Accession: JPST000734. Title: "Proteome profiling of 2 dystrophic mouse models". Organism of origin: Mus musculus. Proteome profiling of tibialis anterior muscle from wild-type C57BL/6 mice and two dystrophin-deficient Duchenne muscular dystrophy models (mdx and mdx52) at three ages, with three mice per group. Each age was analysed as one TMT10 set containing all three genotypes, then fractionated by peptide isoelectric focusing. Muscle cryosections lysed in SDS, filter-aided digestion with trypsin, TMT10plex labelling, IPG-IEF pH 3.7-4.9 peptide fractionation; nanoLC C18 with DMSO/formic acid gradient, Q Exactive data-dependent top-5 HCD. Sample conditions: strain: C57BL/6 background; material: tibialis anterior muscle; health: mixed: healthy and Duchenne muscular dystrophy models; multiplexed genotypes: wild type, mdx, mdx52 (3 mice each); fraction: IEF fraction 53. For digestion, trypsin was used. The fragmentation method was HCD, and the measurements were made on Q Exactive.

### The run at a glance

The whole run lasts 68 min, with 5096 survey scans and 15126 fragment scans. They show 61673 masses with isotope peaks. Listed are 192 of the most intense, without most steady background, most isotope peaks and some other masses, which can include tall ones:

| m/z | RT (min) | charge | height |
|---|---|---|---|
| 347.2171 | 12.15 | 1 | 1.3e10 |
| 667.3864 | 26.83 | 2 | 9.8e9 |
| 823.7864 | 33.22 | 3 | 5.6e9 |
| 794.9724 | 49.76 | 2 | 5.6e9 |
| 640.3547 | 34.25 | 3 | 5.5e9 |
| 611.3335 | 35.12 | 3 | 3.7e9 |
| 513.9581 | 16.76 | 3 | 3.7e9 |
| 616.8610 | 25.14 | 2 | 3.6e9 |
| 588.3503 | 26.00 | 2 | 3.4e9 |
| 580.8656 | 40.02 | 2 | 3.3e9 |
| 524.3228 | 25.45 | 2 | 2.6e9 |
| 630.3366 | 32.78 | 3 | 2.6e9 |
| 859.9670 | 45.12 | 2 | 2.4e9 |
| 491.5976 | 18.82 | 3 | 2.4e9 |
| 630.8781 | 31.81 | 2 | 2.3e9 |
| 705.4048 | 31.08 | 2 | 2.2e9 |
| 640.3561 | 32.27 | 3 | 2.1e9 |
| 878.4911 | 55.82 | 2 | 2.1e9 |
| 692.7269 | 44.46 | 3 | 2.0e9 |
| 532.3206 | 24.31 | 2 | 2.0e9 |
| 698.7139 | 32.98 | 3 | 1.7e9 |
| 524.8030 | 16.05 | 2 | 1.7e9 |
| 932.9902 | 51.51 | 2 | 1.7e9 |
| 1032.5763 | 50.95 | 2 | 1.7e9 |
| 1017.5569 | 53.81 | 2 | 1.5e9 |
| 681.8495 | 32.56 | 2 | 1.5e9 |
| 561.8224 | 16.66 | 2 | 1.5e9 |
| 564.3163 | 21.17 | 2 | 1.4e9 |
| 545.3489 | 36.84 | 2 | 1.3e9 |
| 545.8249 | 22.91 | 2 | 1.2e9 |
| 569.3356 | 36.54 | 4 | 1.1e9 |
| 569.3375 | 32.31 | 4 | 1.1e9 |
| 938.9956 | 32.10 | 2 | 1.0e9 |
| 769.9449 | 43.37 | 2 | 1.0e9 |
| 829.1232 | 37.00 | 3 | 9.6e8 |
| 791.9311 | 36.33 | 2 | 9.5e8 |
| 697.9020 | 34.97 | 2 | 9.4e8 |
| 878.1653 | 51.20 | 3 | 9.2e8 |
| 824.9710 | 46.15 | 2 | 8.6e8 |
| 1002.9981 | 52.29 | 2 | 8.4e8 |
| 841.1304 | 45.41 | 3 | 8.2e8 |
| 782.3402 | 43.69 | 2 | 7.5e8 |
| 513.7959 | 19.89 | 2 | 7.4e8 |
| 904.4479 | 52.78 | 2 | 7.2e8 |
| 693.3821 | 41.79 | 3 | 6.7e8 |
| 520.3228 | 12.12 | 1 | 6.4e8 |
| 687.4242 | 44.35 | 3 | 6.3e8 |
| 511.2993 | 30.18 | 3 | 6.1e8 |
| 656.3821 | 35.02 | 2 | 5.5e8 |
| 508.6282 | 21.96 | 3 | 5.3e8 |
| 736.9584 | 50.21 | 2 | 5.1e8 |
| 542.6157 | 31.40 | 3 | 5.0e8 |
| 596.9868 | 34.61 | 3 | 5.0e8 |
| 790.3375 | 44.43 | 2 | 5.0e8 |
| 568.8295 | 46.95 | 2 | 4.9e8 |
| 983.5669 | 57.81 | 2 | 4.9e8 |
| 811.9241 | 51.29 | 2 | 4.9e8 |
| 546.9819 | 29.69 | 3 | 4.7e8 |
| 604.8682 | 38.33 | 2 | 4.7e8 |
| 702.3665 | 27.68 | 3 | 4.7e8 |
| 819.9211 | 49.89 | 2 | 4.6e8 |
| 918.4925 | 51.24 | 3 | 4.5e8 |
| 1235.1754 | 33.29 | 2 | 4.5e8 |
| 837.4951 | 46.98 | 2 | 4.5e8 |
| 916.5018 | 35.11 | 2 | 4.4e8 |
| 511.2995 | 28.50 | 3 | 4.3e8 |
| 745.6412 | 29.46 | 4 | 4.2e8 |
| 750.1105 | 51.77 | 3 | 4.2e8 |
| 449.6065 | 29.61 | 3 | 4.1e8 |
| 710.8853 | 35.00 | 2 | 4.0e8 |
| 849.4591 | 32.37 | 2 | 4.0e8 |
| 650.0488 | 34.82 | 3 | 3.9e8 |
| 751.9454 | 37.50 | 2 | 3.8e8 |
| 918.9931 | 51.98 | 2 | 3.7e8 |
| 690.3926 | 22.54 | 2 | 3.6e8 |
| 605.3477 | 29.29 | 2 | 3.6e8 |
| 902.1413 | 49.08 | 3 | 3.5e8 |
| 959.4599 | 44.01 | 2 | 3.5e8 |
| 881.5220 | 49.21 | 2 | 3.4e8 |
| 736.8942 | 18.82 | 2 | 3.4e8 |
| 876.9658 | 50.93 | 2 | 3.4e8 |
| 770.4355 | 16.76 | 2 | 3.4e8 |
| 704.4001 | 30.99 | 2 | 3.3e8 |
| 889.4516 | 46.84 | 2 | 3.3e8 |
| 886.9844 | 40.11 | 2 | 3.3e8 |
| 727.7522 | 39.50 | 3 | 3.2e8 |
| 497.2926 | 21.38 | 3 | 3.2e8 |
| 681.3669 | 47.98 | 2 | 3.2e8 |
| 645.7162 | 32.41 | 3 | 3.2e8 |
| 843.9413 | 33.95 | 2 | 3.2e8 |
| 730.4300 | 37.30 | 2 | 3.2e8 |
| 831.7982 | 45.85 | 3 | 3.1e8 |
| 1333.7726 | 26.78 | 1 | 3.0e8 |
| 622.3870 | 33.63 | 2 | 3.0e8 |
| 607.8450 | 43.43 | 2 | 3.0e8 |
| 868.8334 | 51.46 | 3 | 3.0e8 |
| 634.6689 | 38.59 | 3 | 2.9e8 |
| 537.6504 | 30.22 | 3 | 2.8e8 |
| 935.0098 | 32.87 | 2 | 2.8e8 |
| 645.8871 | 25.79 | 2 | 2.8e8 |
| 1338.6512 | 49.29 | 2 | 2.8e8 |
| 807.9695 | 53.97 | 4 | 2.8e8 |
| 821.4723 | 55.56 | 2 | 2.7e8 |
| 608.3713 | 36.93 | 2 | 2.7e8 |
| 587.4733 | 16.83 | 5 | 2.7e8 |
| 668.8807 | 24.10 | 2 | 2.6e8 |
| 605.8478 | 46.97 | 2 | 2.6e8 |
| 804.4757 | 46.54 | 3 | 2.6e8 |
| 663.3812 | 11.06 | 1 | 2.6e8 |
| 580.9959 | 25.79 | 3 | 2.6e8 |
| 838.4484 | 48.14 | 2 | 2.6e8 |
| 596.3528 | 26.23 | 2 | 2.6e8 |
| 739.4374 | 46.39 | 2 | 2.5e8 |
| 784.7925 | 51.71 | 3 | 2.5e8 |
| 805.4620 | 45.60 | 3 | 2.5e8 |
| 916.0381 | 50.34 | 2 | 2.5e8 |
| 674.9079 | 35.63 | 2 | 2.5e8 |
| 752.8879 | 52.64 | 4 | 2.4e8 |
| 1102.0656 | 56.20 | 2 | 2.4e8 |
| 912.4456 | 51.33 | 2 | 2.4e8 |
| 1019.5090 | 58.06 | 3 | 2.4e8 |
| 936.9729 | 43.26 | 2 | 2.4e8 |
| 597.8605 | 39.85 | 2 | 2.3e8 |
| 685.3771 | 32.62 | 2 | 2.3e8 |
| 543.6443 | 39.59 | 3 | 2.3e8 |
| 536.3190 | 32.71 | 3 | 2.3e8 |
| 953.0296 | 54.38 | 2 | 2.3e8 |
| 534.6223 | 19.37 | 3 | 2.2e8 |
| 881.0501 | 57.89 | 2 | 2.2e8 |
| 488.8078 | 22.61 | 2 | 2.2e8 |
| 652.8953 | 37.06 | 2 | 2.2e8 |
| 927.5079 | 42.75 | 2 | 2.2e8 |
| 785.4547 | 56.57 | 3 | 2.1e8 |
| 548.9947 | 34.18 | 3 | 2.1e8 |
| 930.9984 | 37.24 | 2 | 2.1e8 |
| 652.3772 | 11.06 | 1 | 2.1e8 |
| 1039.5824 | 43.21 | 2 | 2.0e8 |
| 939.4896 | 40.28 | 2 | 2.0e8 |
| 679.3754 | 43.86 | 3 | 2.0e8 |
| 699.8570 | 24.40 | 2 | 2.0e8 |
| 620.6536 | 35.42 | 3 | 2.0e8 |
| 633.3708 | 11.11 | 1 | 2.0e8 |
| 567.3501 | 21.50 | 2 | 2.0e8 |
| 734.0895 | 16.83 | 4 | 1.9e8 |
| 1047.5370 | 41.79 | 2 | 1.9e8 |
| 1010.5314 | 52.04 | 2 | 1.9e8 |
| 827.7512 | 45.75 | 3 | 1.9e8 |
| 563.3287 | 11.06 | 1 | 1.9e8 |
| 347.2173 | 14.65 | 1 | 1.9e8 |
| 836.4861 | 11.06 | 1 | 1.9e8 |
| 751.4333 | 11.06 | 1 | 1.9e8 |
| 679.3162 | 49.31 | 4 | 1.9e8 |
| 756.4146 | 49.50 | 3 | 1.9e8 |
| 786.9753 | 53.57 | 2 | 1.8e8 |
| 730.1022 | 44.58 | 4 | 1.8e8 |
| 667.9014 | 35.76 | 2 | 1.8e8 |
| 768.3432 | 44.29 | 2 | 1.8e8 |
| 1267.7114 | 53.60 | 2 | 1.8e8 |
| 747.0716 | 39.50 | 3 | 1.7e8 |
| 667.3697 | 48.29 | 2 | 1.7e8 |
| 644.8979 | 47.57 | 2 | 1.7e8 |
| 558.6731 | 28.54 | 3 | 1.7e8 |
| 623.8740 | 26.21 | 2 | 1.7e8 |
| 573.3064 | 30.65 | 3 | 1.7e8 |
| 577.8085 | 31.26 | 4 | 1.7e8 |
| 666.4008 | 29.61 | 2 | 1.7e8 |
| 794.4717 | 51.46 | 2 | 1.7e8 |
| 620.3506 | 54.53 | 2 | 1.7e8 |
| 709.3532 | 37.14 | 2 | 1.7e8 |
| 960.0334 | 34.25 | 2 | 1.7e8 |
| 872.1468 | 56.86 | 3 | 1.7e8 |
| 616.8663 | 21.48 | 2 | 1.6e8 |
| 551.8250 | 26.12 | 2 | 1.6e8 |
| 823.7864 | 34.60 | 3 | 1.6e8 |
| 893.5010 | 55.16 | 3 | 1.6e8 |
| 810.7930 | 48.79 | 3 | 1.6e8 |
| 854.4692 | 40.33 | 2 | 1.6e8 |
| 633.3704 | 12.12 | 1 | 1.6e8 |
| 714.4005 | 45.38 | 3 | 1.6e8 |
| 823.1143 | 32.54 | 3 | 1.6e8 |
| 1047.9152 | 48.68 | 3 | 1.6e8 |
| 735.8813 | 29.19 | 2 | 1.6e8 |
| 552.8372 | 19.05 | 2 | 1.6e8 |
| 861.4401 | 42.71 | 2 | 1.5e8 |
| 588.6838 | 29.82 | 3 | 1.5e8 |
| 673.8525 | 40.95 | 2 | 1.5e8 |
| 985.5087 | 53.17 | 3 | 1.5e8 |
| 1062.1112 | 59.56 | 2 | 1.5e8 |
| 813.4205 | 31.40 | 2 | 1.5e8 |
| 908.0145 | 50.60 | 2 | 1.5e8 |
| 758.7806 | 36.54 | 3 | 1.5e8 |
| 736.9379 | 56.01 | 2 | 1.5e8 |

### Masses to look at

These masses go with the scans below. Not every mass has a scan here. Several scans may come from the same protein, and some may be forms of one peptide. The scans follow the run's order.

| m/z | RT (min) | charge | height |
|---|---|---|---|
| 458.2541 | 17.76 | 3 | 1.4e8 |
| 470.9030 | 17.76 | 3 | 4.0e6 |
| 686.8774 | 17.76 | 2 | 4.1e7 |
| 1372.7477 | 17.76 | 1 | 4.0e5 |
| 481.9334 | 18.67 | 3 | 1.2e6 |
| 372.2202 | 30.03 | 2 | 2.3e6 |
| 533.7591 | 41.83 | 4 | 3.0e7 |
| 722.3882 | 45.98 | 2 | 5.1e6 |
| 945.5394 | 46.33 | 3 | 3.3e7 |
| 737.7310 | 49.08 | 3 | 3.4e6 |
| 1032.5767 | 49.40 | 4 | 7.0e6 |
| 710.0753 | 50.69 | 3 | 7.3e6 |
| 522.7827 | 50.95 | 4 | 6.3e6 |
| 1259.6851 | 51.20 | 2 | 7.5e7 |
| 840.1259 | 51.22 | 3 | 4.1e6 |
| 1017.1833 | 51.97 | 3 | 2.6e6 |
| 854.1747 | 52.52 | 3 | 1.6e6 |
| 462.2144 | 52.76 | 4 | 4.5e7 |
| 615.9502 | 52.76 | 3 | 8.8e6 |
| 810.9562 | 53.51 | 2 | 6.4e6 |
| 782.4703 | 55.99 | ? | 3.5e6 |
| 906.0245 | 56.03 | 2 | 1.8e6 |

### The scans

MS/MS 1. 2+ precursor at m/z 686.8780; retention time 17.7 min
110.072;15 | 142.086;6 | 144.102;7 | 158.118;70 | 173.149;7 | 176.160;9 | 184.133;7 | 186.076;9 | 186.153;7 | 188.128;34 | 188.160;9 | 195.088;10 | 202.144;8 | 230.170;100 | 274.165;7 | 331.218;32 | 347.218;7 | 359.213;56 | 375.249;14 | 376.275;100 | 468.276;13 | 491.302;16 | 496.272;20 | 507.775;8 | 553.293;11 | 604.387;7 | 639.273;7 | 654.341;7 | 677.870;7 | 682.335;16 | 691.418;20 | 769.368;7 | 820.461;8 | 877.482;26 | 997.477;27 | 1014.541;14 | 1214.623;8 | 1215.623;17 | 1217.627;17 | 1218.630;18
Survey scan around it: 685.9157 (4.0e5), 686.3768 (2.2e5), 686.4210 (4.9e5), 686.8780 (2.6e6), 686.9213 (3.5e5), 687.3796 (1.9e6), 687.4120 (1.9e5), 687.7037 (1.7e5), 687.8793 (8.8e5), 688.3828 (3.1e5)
Peak labels: Imm-H (110.07), HG internal (195.09), intact tag (230.17), a1 (331.22), b1 (359.21), y1 (376.28), a2 (468.28), y2 (491.30), b2 (496.27), y7++ (507.78), b3 (553.29), y3 (604.39), a4 (654.34), parent-H2O++ (677.87), b4 (682.34), y4 (691.42), b5 (769.37), y5 (820.46), y6 (877.48), b7 (997.48), y7 (1014.54)
Potential peptides:
1. (+229.16)-EHGESLDK(+229.16)	confident, 99%
From: Titin (Ttn, A2ASS6)

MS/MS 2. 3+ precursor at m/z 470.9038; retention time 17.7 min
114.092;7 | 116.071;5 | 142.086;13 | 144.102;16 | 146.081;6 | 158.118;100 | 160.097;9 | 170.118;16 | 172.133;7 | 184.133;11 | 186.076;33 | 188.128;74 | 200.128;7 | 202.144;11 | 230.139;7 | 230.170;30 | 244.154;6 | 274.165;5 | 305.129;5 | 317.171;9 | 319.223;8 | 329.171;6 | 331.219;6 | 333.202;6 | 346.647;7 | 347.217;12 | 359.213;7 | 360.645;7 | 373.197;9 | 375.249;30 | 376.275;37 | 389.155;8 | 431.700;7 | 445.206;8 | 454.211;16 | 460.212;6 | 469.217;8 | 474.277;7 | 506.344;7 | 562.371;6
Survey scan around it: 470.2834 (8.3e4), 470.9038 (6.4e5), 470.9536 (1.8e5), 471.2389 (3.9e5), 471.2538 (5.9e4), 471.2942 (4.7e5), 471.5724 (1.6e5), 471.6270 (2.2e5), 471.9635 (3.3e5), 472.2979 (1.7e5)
Peak labels: intact tag (230.17), a1 (331.22), b1 (359.21), b4++ (360.65), y1 (376.28), y2-NH3 (474.28)
Potential peptides:
1. (+229.16)-EHGESLDK(+229.16) + a calcium ion in place of two protons (+37.947 Da) (site open)	tentative, 40%
2. something unlisted	tentative, 60%
From: Titin (Ttn, A2ASS6), if the peptide is right

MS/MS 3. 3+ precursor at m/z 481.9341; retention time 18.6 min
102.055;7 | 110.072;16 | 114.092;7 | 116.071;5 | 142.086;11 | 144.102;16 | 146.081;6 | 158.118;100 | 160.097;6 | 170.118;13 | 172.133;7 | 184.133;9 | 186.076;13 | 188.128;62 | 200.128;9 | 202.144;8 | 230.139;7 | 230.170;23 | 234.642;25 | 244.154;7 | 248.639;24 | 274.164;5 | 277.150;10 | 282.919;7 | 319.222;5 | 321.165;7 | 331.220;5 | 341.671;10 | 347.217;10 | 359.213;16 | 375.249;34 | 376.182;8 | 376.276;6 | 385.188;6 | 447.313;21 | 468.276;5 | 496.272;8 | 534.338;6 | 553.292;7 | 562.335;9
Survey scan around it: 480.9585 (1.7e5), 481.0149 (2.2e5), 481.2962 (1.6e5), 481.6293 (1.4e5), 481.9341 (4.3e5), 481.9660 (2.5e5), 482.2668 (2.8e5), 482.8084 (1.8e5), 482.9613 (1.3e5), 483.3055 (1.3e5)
Relative to scan 1, this peptide measures about 71.04 Da heavier. The peaks in common include scan 1's b1, b2 and b3. Shifted by that mass: that scan's y1 to 447.31 (y2 here), y2 to 562.34 (y3 here).
Peak labels: Imm-E (102.06), Imm-H (110.07), intact tag (230.17), b2++ (248.64), b3++ (277.15), a1 (331.22), b4++ (341.67), b1 (359.21), b5-H2O++ (376.18), b5++ (385.19), y2 (447.31), a2 (468.28), b2 (496.27), b3 (553.29), y3 (562.34)
Potential peptides:
1. (+229.16)-EHGESLDK(+229.16)A	confident, 99%
From: Titin (Ttn, A2ASS6)

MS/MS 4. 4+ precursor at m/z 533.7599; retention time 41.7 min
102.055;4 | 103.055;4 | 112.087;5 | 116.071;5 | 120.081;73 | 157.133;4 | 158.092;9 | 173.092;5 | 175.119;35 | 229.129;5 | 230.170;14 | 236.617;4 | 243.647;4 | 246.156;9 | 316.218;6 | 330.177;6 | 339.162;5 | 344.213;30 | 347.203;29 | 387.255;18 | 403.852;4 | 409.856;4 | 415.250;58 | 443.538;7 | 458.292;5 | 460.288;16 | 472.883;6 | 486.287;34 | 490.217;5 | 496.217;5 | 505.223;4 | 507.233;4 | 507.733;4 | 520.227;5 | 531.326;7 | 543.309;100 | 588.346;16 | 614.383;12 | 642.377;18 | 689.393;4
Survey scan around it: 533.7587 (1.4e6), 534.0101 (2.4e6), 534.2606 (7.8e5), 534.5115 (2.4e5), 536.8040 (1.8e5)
Peak labels: Imm-E (102.06), Imm-R-NH3 (112.09), Imm-F (120.08), y1-NH3 (158.09), TA internal (173.09), y1 (175.12), y2-NH3 (229.13), intact tag (230.17), y2 (246.16), a1 (316.22), y3-NH3 (330.18), b1 (344.21), y3 (347.20), a2 (387.26), b2 (415.25), a3 (458.29), y4 (460.29), b3 (486.29), y5 (531.33), b4 (543.31), y6 (588.35), a5 (614.38), b5 (642.38), y7 (689.39)
Potential peptides:
1. (+229.16)-NAAGVFSEPSESTGAITAR plus a calcium ion in place of two protons (+37.947 Da), site not determined	fairly confident, 90%
From: Titin (Ttn, A2ASS6)

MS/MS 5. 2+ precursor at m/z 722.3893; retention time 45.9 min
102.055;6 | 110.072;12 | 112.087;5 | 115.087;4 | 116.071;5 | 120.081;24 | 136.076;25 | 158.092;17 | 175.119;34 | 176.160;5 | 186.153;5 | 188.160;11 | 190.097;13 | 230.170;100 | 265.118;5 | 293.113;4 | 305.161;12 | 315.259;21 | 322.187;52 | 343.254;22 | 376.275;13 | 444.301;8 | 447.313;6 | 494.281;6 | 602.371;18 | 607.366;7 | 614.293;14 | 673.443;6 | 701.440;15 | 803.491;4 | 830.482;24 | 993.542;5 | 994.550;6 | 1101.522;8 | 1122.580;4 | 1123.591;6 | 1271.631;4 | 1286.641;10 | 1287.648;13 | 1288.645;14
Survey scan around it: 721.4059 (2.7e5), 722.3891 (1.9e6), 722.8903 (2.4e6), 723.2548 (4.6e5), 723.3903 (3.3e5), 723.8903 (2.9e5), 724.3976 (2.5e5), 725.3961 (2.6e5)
Peak labels: Imm-E (102.06), Imm-R-NH3 (112.09), Imm-F (120.08), Imm-Y (136.08), y1-NH3 (158.09), y1 (175.12), intact tag (230.17), EY-CO internal (265.12), EY internal (293.11), y2-NH3 (305.16), a1 (315.26), y2 (322.19), b1 (343.25), b2 (444.30), b4 (602.37), y4 (614.29), a5 (673.44), b5 (701.44), b6 (830.48), b7 (993.54), b7 13C (994.55), y9 (1101.52), b8 (1122.58)
Potential peptides:
1. (+229.16)-LTTGVEYQ(+0.98)FR	confident, 99%
From: Titin (Ttn, A2ASS6)

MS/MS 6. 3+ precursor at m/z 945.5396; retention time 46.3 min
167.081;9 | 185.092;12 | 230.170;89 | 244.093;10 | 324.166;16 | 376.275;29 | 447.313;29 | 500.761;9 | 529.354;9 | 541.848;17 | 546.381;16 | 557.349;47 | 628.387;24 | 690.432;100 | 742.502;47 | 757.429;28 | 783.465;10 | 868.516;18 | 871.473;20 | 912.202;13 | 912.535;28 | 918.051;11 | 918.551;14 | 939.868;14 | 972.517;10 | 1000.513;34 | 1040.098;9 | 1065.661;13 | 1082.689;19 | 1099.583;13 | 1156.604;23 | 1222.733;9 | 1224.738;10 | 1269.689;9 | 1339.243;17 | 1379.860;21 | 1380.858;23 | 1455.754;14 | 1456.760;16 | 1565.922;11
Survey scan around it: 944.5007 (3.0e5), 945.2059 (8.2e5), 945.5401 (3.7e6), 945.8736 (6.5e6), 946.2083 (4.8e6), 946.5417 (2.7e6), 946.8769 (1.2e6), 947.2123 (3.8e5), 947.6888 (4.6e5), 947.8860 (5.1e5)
Peak labels: PS-H2O internal (167.08), PS internal (185.09), intact tag (230.17), EN internal (244.09), y1 (376.28), y2 (447.31), b6++ (500.76), a2 (529.35), y8++ (541.85), y3 (546.38), b2 (557.35), b3 (628.39), y11++ (690.43), y5 (742.50), b4 (757.43), y13++ (783.47), y15++ (868.52), b5 (871.47), y16++ (918.05), y16++ 13C (918.55), parent-NH3+++ (939.87), a6 (972.52), b6 (1000.51), y8-NH3 (1065.66), y8 (1082.69), b7 (1099.58), b8 (1156.60), b9 (1269.69), y11 (1379.86), y11 13C (1380.86), b11 (1455.75), b11 13C (1456.76), y13 (1565.92)
Potential peptides:
1. (+229.16)-VK(+100.02)AENEVGIGEPSLPSRPVVAK(+229.16)	fairly confident, 90%
From: Titin (Ttn, A2ASS6)

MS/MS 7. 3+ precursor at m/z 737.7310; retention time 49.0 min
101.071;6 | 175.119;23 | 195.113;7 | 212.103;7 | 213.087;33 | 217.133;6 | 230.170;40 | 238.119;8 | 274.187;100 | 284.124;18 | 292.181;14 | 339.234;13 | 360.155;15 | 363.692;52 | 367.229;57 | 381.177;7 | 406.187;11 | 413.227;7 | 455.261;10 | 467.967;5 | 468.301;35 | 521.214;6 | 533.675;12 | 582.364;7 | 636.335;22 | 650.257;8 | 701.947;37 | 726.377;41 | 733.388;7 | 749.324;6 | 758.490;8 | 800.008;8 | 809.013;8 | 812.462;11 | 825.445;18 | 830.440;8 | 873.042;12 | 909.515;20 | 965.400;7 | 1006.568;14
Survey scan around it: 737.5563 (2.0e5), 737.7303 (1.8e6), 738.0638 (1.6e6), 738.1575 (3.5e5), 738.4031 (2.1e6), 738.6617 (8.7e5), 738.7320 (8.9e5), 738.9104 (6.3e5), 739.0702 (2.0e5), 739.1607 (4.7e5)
Peak labels: y1 (175.12), y3++ (195.11), PN internal (212.10), PD internal (213.09), intact tag (230.17), y2 (274.19), PDA internal (284.12), y5-H2O++ (292.18), a1 (339.23), PFD internal (360.16), b4++ (363.69), b1 (367.23), PDAP internal (381.18), b5++ (413.23), y8++ (455.26), y12-H2O++ (636.34), b4 (726.38), y7 (812.46), b5 (825.45), y8 (909.52), y9 (1006.57)
Potential peptides:
1. (+229.16)-HPFDVPDAPPPPNIVDVR	confident, 99%
From: Titin (Ttn, A2ASS6)
Another precursor seems to contribute: (+229.16)-K(+229.16)K(+229.16)LETDLTQLQSEVEDAC(+57.02)R, charge 4, m/z 738.41; its peaks: y3 (406.19), y4 (521.21), y5 (650.26), y6 (749.32), y8 (965.40)

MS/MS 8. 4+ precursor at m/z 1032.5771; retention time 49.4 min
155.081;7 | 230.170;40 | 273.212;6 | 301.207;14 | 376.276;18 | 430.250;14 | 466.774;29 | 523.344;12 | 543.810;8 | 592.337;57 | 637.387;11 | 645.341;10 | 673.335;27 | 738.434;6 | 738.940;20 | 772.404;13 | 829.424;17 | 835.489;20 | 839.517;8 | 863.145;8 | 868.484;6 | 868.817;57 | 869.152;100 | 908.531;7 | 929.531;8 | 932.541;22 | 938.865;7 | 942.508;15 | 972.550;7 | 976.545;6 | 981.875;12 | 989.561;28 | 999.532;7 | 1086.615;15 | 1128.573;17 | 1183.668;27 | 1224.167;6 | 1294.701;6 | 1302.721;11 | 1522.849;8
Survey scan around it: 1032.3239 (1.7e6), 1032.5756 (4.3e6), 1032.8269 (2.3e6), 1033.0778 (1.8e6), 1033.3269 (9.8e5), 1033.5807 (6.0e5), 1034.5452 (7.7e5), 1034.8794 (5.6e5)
Peak labels: PG internal (155.08), intact tag (230.17), a1 (273.21), b1 (301.21), y1 (376.28), b2 (430.25), y6++ (466.77), y2 (523.34), y8++ (543.81), y9++ (592.34), y3 (637.39), a4 (645.34), b4 (673.34), y4 (738.43), b5 (772.40), b6 (829.42), y5 (835.49), PVVAK(+229.16)D internal (839.52), b21+++ (868.82), b21+++ 13C (869.15), y6 (932.54), b23+++ (938.87), b7 (942.51), b24+++ (981.88), y7 (989.56), b8 (999.53), y8 (1086.62), b9 (1128.57), y9 (1183.67), y10-H2O (1294.70), b21++ (1302.72), y12 (1522.85)
Potential peptides:
1. (+229.16)-AENEVGIGEPSLPSRPVVAK(+229.16)DPIEPPGPPTNFK(+229.16) with an M+1 precursor	confident, 99%
From: Titin (Ttn, A2ASS6)

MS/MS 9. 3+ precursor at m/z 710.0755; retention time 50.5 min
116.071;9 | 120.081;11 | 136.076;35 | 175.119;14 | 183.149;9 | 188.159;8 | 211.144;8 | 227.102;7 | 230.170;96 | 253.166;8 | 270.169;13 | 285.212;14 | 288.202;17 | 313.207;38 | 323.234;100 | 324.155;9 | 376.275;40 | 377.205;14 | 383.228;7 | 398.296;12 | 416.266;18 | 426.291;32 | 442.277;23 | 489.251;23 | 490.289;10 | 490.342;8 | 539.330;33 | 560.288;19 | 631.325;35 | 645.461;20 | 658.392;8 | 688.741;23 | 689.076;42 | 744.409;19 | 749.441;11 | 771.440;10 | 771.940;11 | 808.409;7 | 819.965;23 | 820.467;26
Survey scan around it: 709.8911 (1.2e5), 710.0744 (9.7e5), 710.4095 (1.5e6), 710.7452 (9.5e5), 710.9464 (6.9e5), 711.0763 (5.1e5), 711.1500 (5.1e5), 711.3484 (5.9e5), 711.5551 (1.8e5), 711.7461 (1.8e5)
Peak labels: intact tag (230.17), y3++ (323.23), PPE internal (324.16), y1 (376.28), b1 (377.21), y5++ (416.27), b2-CH4SO (426.29), b2 (490.29), y3 (645.46), y9++ (658.39), parent-CH4SO+++ (688.74), parent-CH4SO+++ 13C (689.08), b5-CH4SO (749.44), y11++ (771.44), y11++ 13C (771.94), y12++ (819.97), y12++ 13C (820.47)
Potential peptides:
1. (+229.16)-M(+15.99)LPPEIE(+14.02)LDADLRK(+229.16)	tentative, 60%
2. (+229.16)-M(+15.99)LPPEIELD(+14.02)ADLRK(+229.16)	doubtful, 15%
3. (+229.16)-M(+15.99)LPPE(+14.02)IELDADLRK(+229.16)	doubtful, 5%
4. something unlisted	doubtful, 20%
The site of the modification is ambiguous.
From: Titin (Ttn, A2ASS6)

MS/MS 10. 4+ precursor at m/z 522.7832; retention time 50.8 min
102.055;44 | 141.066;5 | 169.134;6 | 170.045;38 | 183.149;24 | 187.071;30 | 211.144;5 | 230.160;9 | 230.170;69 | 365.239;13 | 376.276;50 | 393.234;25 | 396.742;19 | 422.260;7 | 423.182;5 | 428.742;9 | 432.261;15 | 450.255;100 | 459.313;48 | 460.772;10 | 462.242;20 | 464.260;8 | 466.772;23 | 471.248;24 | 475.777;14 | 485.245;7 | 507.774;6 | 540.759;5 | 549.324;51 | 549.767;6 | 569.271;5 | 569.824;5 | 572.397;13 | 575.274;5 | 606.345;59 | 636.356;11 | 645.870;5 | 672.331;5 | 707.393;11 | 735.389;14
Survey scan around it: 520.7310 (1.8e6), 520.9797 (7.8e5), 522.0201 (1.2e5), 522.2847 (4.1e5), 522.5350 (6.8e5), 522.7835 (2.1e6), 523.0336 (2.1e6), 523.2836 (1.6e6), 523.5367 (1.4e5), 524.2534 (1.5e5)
Peak labels: Imm-E (102.06), PL-CO internal (183.15), GE internal (187.07), PL internal (211.14), intact tag (230.17), a1 (365.24), y1 (376.28), b1 (393.23), a2 (422.26), b2 (450.26), y6++ (464.26), y7++ (507.77), b3 (549.32), b4 (606.35), a5 (707.39), b5 (735.39)
Potential peptides:
1. (+229.16)-YGVGEPLESESLIAK(+229.16) plus a potassium ion in place of a proton (+37.956 Da), site not determined	fairly confident, 90%
From: Titin (Ttn, A2ASS6)

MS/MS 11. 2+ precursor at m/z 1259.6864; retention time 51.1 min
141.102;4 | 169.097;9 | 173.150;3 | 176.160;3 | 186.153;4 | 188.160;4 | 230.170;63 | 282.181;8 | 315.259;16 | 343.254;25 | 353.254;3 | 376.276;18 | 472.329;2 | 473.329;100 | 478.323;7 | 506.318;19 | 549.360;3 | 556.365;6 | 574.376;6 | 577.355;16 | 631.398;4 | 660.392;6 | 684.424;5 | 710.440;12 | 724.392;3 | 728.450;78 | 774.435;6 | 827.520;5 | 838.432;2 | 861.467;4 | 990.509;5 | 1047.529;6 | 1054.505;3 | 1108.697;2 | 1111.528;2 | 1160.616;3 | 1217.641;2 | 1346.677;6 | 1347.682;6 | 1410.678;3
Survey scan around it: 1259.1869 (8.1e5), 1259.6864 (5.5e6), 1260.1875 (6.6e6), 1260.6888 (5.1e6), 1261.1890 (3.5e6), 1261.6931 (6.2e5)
Peak labels: PA-CO internal (141.10), PA internal (169.10), intact tag (230.17), PAL internal (282.18), a1 (315.26), b1 (343.25), y1 (376.28), y2 (473.33), a2 (478.32), b2 (506.32), a3 (549.36), y3-H2O (556.37), y3 (574.38), b3 (577.36), y4 (631.40), b4-CH4SO (660.39), y5-H2O (710.44), b4 (724.39), y5 (728.45), b5-CH4SO (774.44), y6 (827.52), b5 (838.43), b6-CH4SO (861.47), b7-CH4SO (990.51), b8-CH4SO (1047.53), b7 (1054.51), y9 (1108.70), b8 (1111.53), b9-CH4SO (1160.62), b10-CH4SO (1217.64), b11-CH4SO (1346.68), b11-CH4SO 13C (1347.68), b11 (1410.68)
Potential peptides:
1. (+229.16)-IYAM(+15.99)NSEGLGEPALVPGTPK(+229.16)	confident, 99%
From: Titin (Ttn, A2ASS6)

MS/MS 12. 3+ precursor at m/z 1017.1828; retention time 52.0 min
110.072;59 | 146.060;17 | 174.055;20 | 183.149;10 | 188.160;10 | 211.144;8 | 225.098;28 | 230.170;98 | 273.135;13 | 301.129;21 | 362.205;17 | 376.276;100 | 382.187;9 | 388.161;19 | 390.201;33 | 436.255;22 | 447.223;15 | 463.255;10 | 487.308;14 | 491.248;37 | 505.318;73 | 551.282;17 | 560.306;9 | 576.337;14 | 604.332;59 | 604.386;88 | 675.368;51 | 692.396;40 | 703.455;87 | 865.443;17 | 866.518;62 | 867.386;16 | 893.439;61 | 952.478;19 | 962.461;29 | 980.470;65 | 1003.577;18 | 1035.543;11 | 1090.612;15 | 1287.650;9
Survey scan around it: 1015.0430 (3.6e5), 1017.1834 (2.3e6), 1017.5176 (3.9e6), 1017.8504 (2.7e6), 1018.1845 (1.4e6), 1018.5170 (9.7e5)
Peak labels: Imm-H (110.07), PL-CO internal (183.15), PL internal (211.14), SH internal (225.10), intact tag (230.17), HY-CO internal (273.14), HY internal (301.13), a1 (362.21), y1 (376.28), SHY internal (388.16), b1 (390.20), PPLQ internal (436.26), a2 (463.26), y2-H2O (487.31), b2 (491.25), y2 (505.32), PPLQD internal (551.28), a3 (576.34), b3 (604.33), y3 (604.39), b4 (675.37), y4 (703.46), a5 (865.44), y5 (866.52), b5 (893.44), a6 (952.48), b6-H2O (962.46), b6 (980.47), y6 (1003.58), y17++ (1035.54), y7 (1090.61), b9 (1287.65)
Potential peptides:
1. (+229.16)-C(+57.02)TLAW(+31.99)SPPLQDGGSDISHYVVEK(+229.16)	fairly confident, 90%
From: Titin (Ttn, A2ASS6)

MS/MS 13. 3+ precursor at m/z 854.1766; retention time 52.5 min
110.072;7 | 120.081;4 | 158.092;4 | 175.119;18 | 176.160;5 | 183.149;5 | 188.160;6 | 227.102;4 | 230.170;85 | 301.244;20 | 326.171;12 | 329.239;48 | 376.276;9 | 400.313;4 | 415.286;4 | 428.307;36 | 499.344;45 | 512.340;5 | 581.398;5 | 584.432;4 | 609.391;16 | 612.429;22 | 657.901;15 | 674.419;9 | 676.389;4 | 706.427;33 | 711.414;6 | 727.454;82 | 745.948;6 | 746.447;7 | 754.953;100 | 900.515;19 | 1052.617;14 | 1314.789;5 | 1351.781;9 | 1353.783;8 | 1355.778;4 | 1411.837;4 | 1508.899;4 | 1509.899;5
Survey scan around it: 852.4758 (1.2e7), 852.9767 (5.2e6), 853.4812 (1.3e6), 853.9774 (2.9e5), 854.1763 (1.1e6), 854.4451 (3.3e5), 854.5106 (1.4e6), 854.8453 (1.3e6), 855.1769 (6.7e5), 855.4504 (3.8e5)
Peak labels: y1-NH3 (158.09), y1 (175.12), PE internal (227.10), intact tag (230.17), a1 (301.24), LDP internal (326.17), b1 (329.24), a2 (400.31), GK(+229.16) internal (415.29), b2 (428.31), b3 (499.34), PGK(+229.16) internal (512.34), a4 (584.43), PPGK(+229.16) internal (609.39), b4 (612.43), y10++ (657.90), y6 (674.42), y11++ (706.43), b5 (727.45), y12-H2O++ (745.95), y12-NH3++ (746.45), y12++ (754.95), y8 (900.52), b8 (1052.62), y10 (1314.79), y11 (1411.84), y12 (1508.90), y12 13C (1509.90)
Potential peptides:
1. (+229.16)-VVALDPIDPPGK(+229.16)PEVISVTR	confident, 99%
From: Titin (Ttn, A2ASS6)

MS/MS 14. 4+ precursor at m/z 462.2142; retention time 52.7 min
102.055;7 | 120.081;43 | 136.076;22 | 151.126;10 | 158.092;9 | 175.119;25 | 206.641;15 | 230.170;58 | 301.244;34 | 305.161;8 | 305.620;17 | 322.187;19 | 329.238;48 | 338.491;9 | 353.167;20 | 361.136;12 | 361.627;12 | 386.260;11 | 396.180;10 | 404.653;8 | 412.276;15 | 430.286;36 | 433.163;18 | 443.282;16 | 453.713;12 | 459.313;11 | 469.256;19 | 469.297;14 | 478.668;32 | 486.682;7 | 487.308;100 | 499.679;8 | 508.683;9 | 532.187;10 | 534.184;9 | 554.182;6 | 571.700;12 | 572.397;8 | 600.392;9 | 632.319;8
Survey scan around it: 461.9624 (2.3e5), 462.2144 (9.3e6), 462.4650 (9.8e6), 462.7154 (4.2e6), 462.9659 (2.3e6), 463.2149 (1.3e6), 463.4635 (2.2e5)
Peak labels: Imm-E (102.06), Imm-F (120.08), Imm-Y (136.08), y1-NH3 (158.09), y1 (175.12), intact tag (230.17), a1 (301.24), y2-NH3 (305.16), y2 (322.19), b1 (329.24), b2-H2O (412.28), b2 (430.29), a3 (459.31), y3 (469.26), b3-H2O (469.30), b3 (487.31), y7-H2O++ (499.68), y7++ (508.68), a4 (572.40), b4 (600.39), y4 (632.32)
Potential peptides:
1. (+229.16)-VTGLTEGC(+57.02)EYFFR, carrying a calcium ion in place of two protons (+37.947 Da) at an undetermined site	fairly confident, 90%
From: Titin (Ttn, A2ASS6)

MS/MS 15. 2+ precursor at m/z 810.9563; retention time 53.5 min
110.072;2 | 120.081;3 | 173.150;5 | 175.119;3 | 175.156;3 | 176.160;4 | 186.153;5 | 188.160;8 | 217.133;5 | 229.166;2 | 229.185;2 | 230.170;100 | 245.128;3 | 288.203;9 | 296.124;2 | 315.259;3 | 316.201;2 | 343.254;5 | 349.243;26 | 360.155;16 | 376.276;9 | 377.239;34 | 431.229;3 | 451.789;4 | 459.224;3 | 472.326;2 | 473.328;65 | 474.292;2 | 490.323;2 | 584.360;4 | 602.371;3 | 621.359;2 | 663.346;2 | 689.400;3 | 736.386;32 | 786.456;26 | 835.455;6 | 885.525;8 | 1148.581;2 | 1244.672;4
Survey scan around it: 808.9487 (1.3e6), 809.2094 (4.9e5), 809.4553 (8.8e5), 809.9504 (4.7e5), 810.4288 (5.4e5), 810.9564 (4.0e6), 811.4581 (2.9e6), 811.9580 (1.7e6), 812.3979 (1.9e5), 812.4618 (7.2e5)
Peak labels: Imm-F (120.08), PF-CO internal (217.13), intact tag (230.17), PF internal (245.13), a1 (349.24), PFD internal (360.16), y1 (376.28), b1 (377.24), PFDV internal (459.22), y2 (473.33), b2 (474.29), y3-H2O (584.36), y3 (602.37), b3 (621.36), y4 (689.40), b4 (736.39), y5 (786.46), b5 (835.46), y6 (885.53), b8 (1148.58), y9 (1244.67)
Potential peptides:
1. (+229.16)-FPFDVPSEPK(+229.16)	confident, 99%
From: Titin (Ttn, A2ASS6)

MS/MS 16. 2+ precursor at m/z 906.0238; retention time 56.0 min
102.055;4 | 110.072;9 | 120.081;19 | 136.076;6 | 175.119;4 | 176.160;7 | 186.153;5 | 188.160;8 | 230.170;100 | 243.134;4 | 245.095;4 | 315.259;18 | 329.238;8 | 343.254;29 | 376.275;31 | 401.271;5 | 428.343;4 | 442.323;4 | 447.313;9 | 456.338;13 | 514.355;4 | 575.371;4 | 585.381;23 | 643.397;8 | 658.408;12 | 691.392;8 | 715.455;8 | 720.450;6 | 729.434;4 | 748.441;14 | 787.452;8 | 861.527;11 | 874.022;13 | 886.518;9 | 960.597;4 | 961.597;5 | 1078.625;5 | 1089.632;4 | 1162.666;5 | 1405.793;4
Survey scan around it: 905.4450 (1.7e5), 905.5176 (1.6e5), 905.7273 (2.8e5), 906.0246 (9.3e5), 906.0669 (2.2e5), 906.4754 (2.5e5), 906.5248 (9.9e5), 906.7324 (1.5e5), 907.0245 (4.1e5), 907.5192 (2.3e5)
Peak labels: Imm-E (102.06), Imm-Y (136.08), intact tag (230.17), a1 (315.26), b1 (343.25), y1 (376.28), a2 (428.34), y2 (447.31), b2 (456.34), y3 (575.37), b3 (585.38), y4-CH4SO (658.41), a4 (720.45), b4 (748.44), y5-CH4SO (787.45), b5 (861.53), parent-CH4SO++ (874.02), y6-CH4SO (886.52), b6 (960.60), b7 (1089.63), y8-CH4SO (1162.67)
Potential peptides:
1. (+229.16)-IIQ(+0.98)YIVEM(+15.99)QAK(+229.16)	confident, 99%
From: Titin (Ttn, A2ASS6)

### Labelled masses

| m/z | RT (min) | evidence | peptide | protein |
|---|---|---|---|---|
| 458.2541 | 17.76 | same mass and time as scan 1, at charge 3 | (+229.16)-EHGESLDK(+229.16) | Ttn |
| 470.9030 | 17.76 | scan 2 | (+229.16)-EHGESLDK(+229.16) plus a calcium ion in place of two protons (+37.947 Da), site not determined (only a guess) | Ttn, if the peptide is right |
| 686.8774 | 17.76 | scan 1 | (+229.16)-EHGESLDK(+229.16) | Ttn |
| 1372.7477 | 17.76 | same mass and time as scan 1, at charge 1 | (+229.16)-EHGESLDK(+229.16) | Ttn |
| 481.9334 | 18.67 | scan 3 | (+229.16)-EHGESLDK(+229.16)A | Ttn |
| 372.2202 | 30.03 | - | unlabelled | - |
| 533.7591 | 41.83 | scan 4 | (+229.16)-NAAGVFSEPSESTGAITAR with a calcium ion in place of two protons (+37.947 Da); the site is not settled | Ttn |
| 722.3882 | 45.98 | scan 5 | (+229.16)-LTTGVEYQ(+0.98)FR | Ttn |
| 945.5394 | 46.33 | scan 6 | (+229.16)-VK(+100.02)AENEVGIGEPSLPSRPVVAK(+229.16) | Ttn |
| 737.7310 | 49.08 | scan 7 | (+229.16)-HPFDVPDAPPPPNIVDVR | Ttn |
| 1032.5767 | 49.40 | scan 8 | (+229.16)-AENEVGIGEPSLPSRPVVAK(+229.16)DPIEPPGPPTNFK(+229.16) with an M+1 precursor | Ttn |
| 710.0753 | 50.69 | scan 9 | (+229.16)-M(+15.99)LPPEIE(+14.02)LDADLRK(+229.16) (site uncertain) | Ttn |
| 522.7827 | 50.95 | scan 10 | (+229.16)-YGVGEPLESESLIAK(+229.16) with a potassium ion in place of a proton (+37.956 Da); the site is not settled | Ttn |
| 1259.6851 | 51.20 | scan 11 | (+229.16)-IYAM(+15.99)NSEGLGEPALVPGTPK(+229.16) | Ttn |
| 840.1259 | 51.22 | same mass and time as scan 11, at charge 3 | (+229.16)-IYAM(+15.99)NSEGLGEPALVPGTPK(+229.16) | Ttn |
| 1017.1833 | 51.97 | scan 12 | (+229.16)-C(+57.02)TLAW(+31.99)SPPLQDGGSDISHYVVEK(+229.16) | Ttn |
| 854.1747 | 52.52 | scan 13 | (+229.16)-VVALDPIDPPGK(+229.16)PEVISVTR | Ttn |
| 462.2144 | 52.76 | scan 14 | (+229.16)-VTGLTEGC(+57.02)EYFFR, carrying a calcium ion in place of two protons (+37.947 Da) at an undetermined site | Ttn |
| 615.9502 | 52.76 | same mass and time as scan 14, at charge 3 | (+229.16)-VTGLTEGC(+57.02)EYFFR plus a calcium ion in place of two protons (+37.947 Da), site not determined | Ttn |
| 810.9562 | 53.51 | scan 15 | (+229.16)-FPFDVPSEPK(+229.16) | Ttn |
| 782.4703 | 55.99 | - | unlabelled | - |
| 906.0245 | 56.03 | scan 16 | (+229.16)-IIQ(+0.98)YIVEM(+15.99)QAK(+229.16) | Ttn |

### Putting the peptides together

- Scans 1, 3, 4, 5, 6, 7, 8, 9, 10, 11, 12, 13, 14, 15 and 16: 15 peptides of Titin (Ttn, A2ASS6). These scans cover residues 20259-20293, 20876-20885, 21960-21977, 22057-22076, 22717-22729, 23012-23021, 23620-23639, 23644-23657, 23686-23694, 24306-24324, 24506-24520, 24951-24961 and 25525-25547 of its 35213 residues. Scan 2 may belong here too.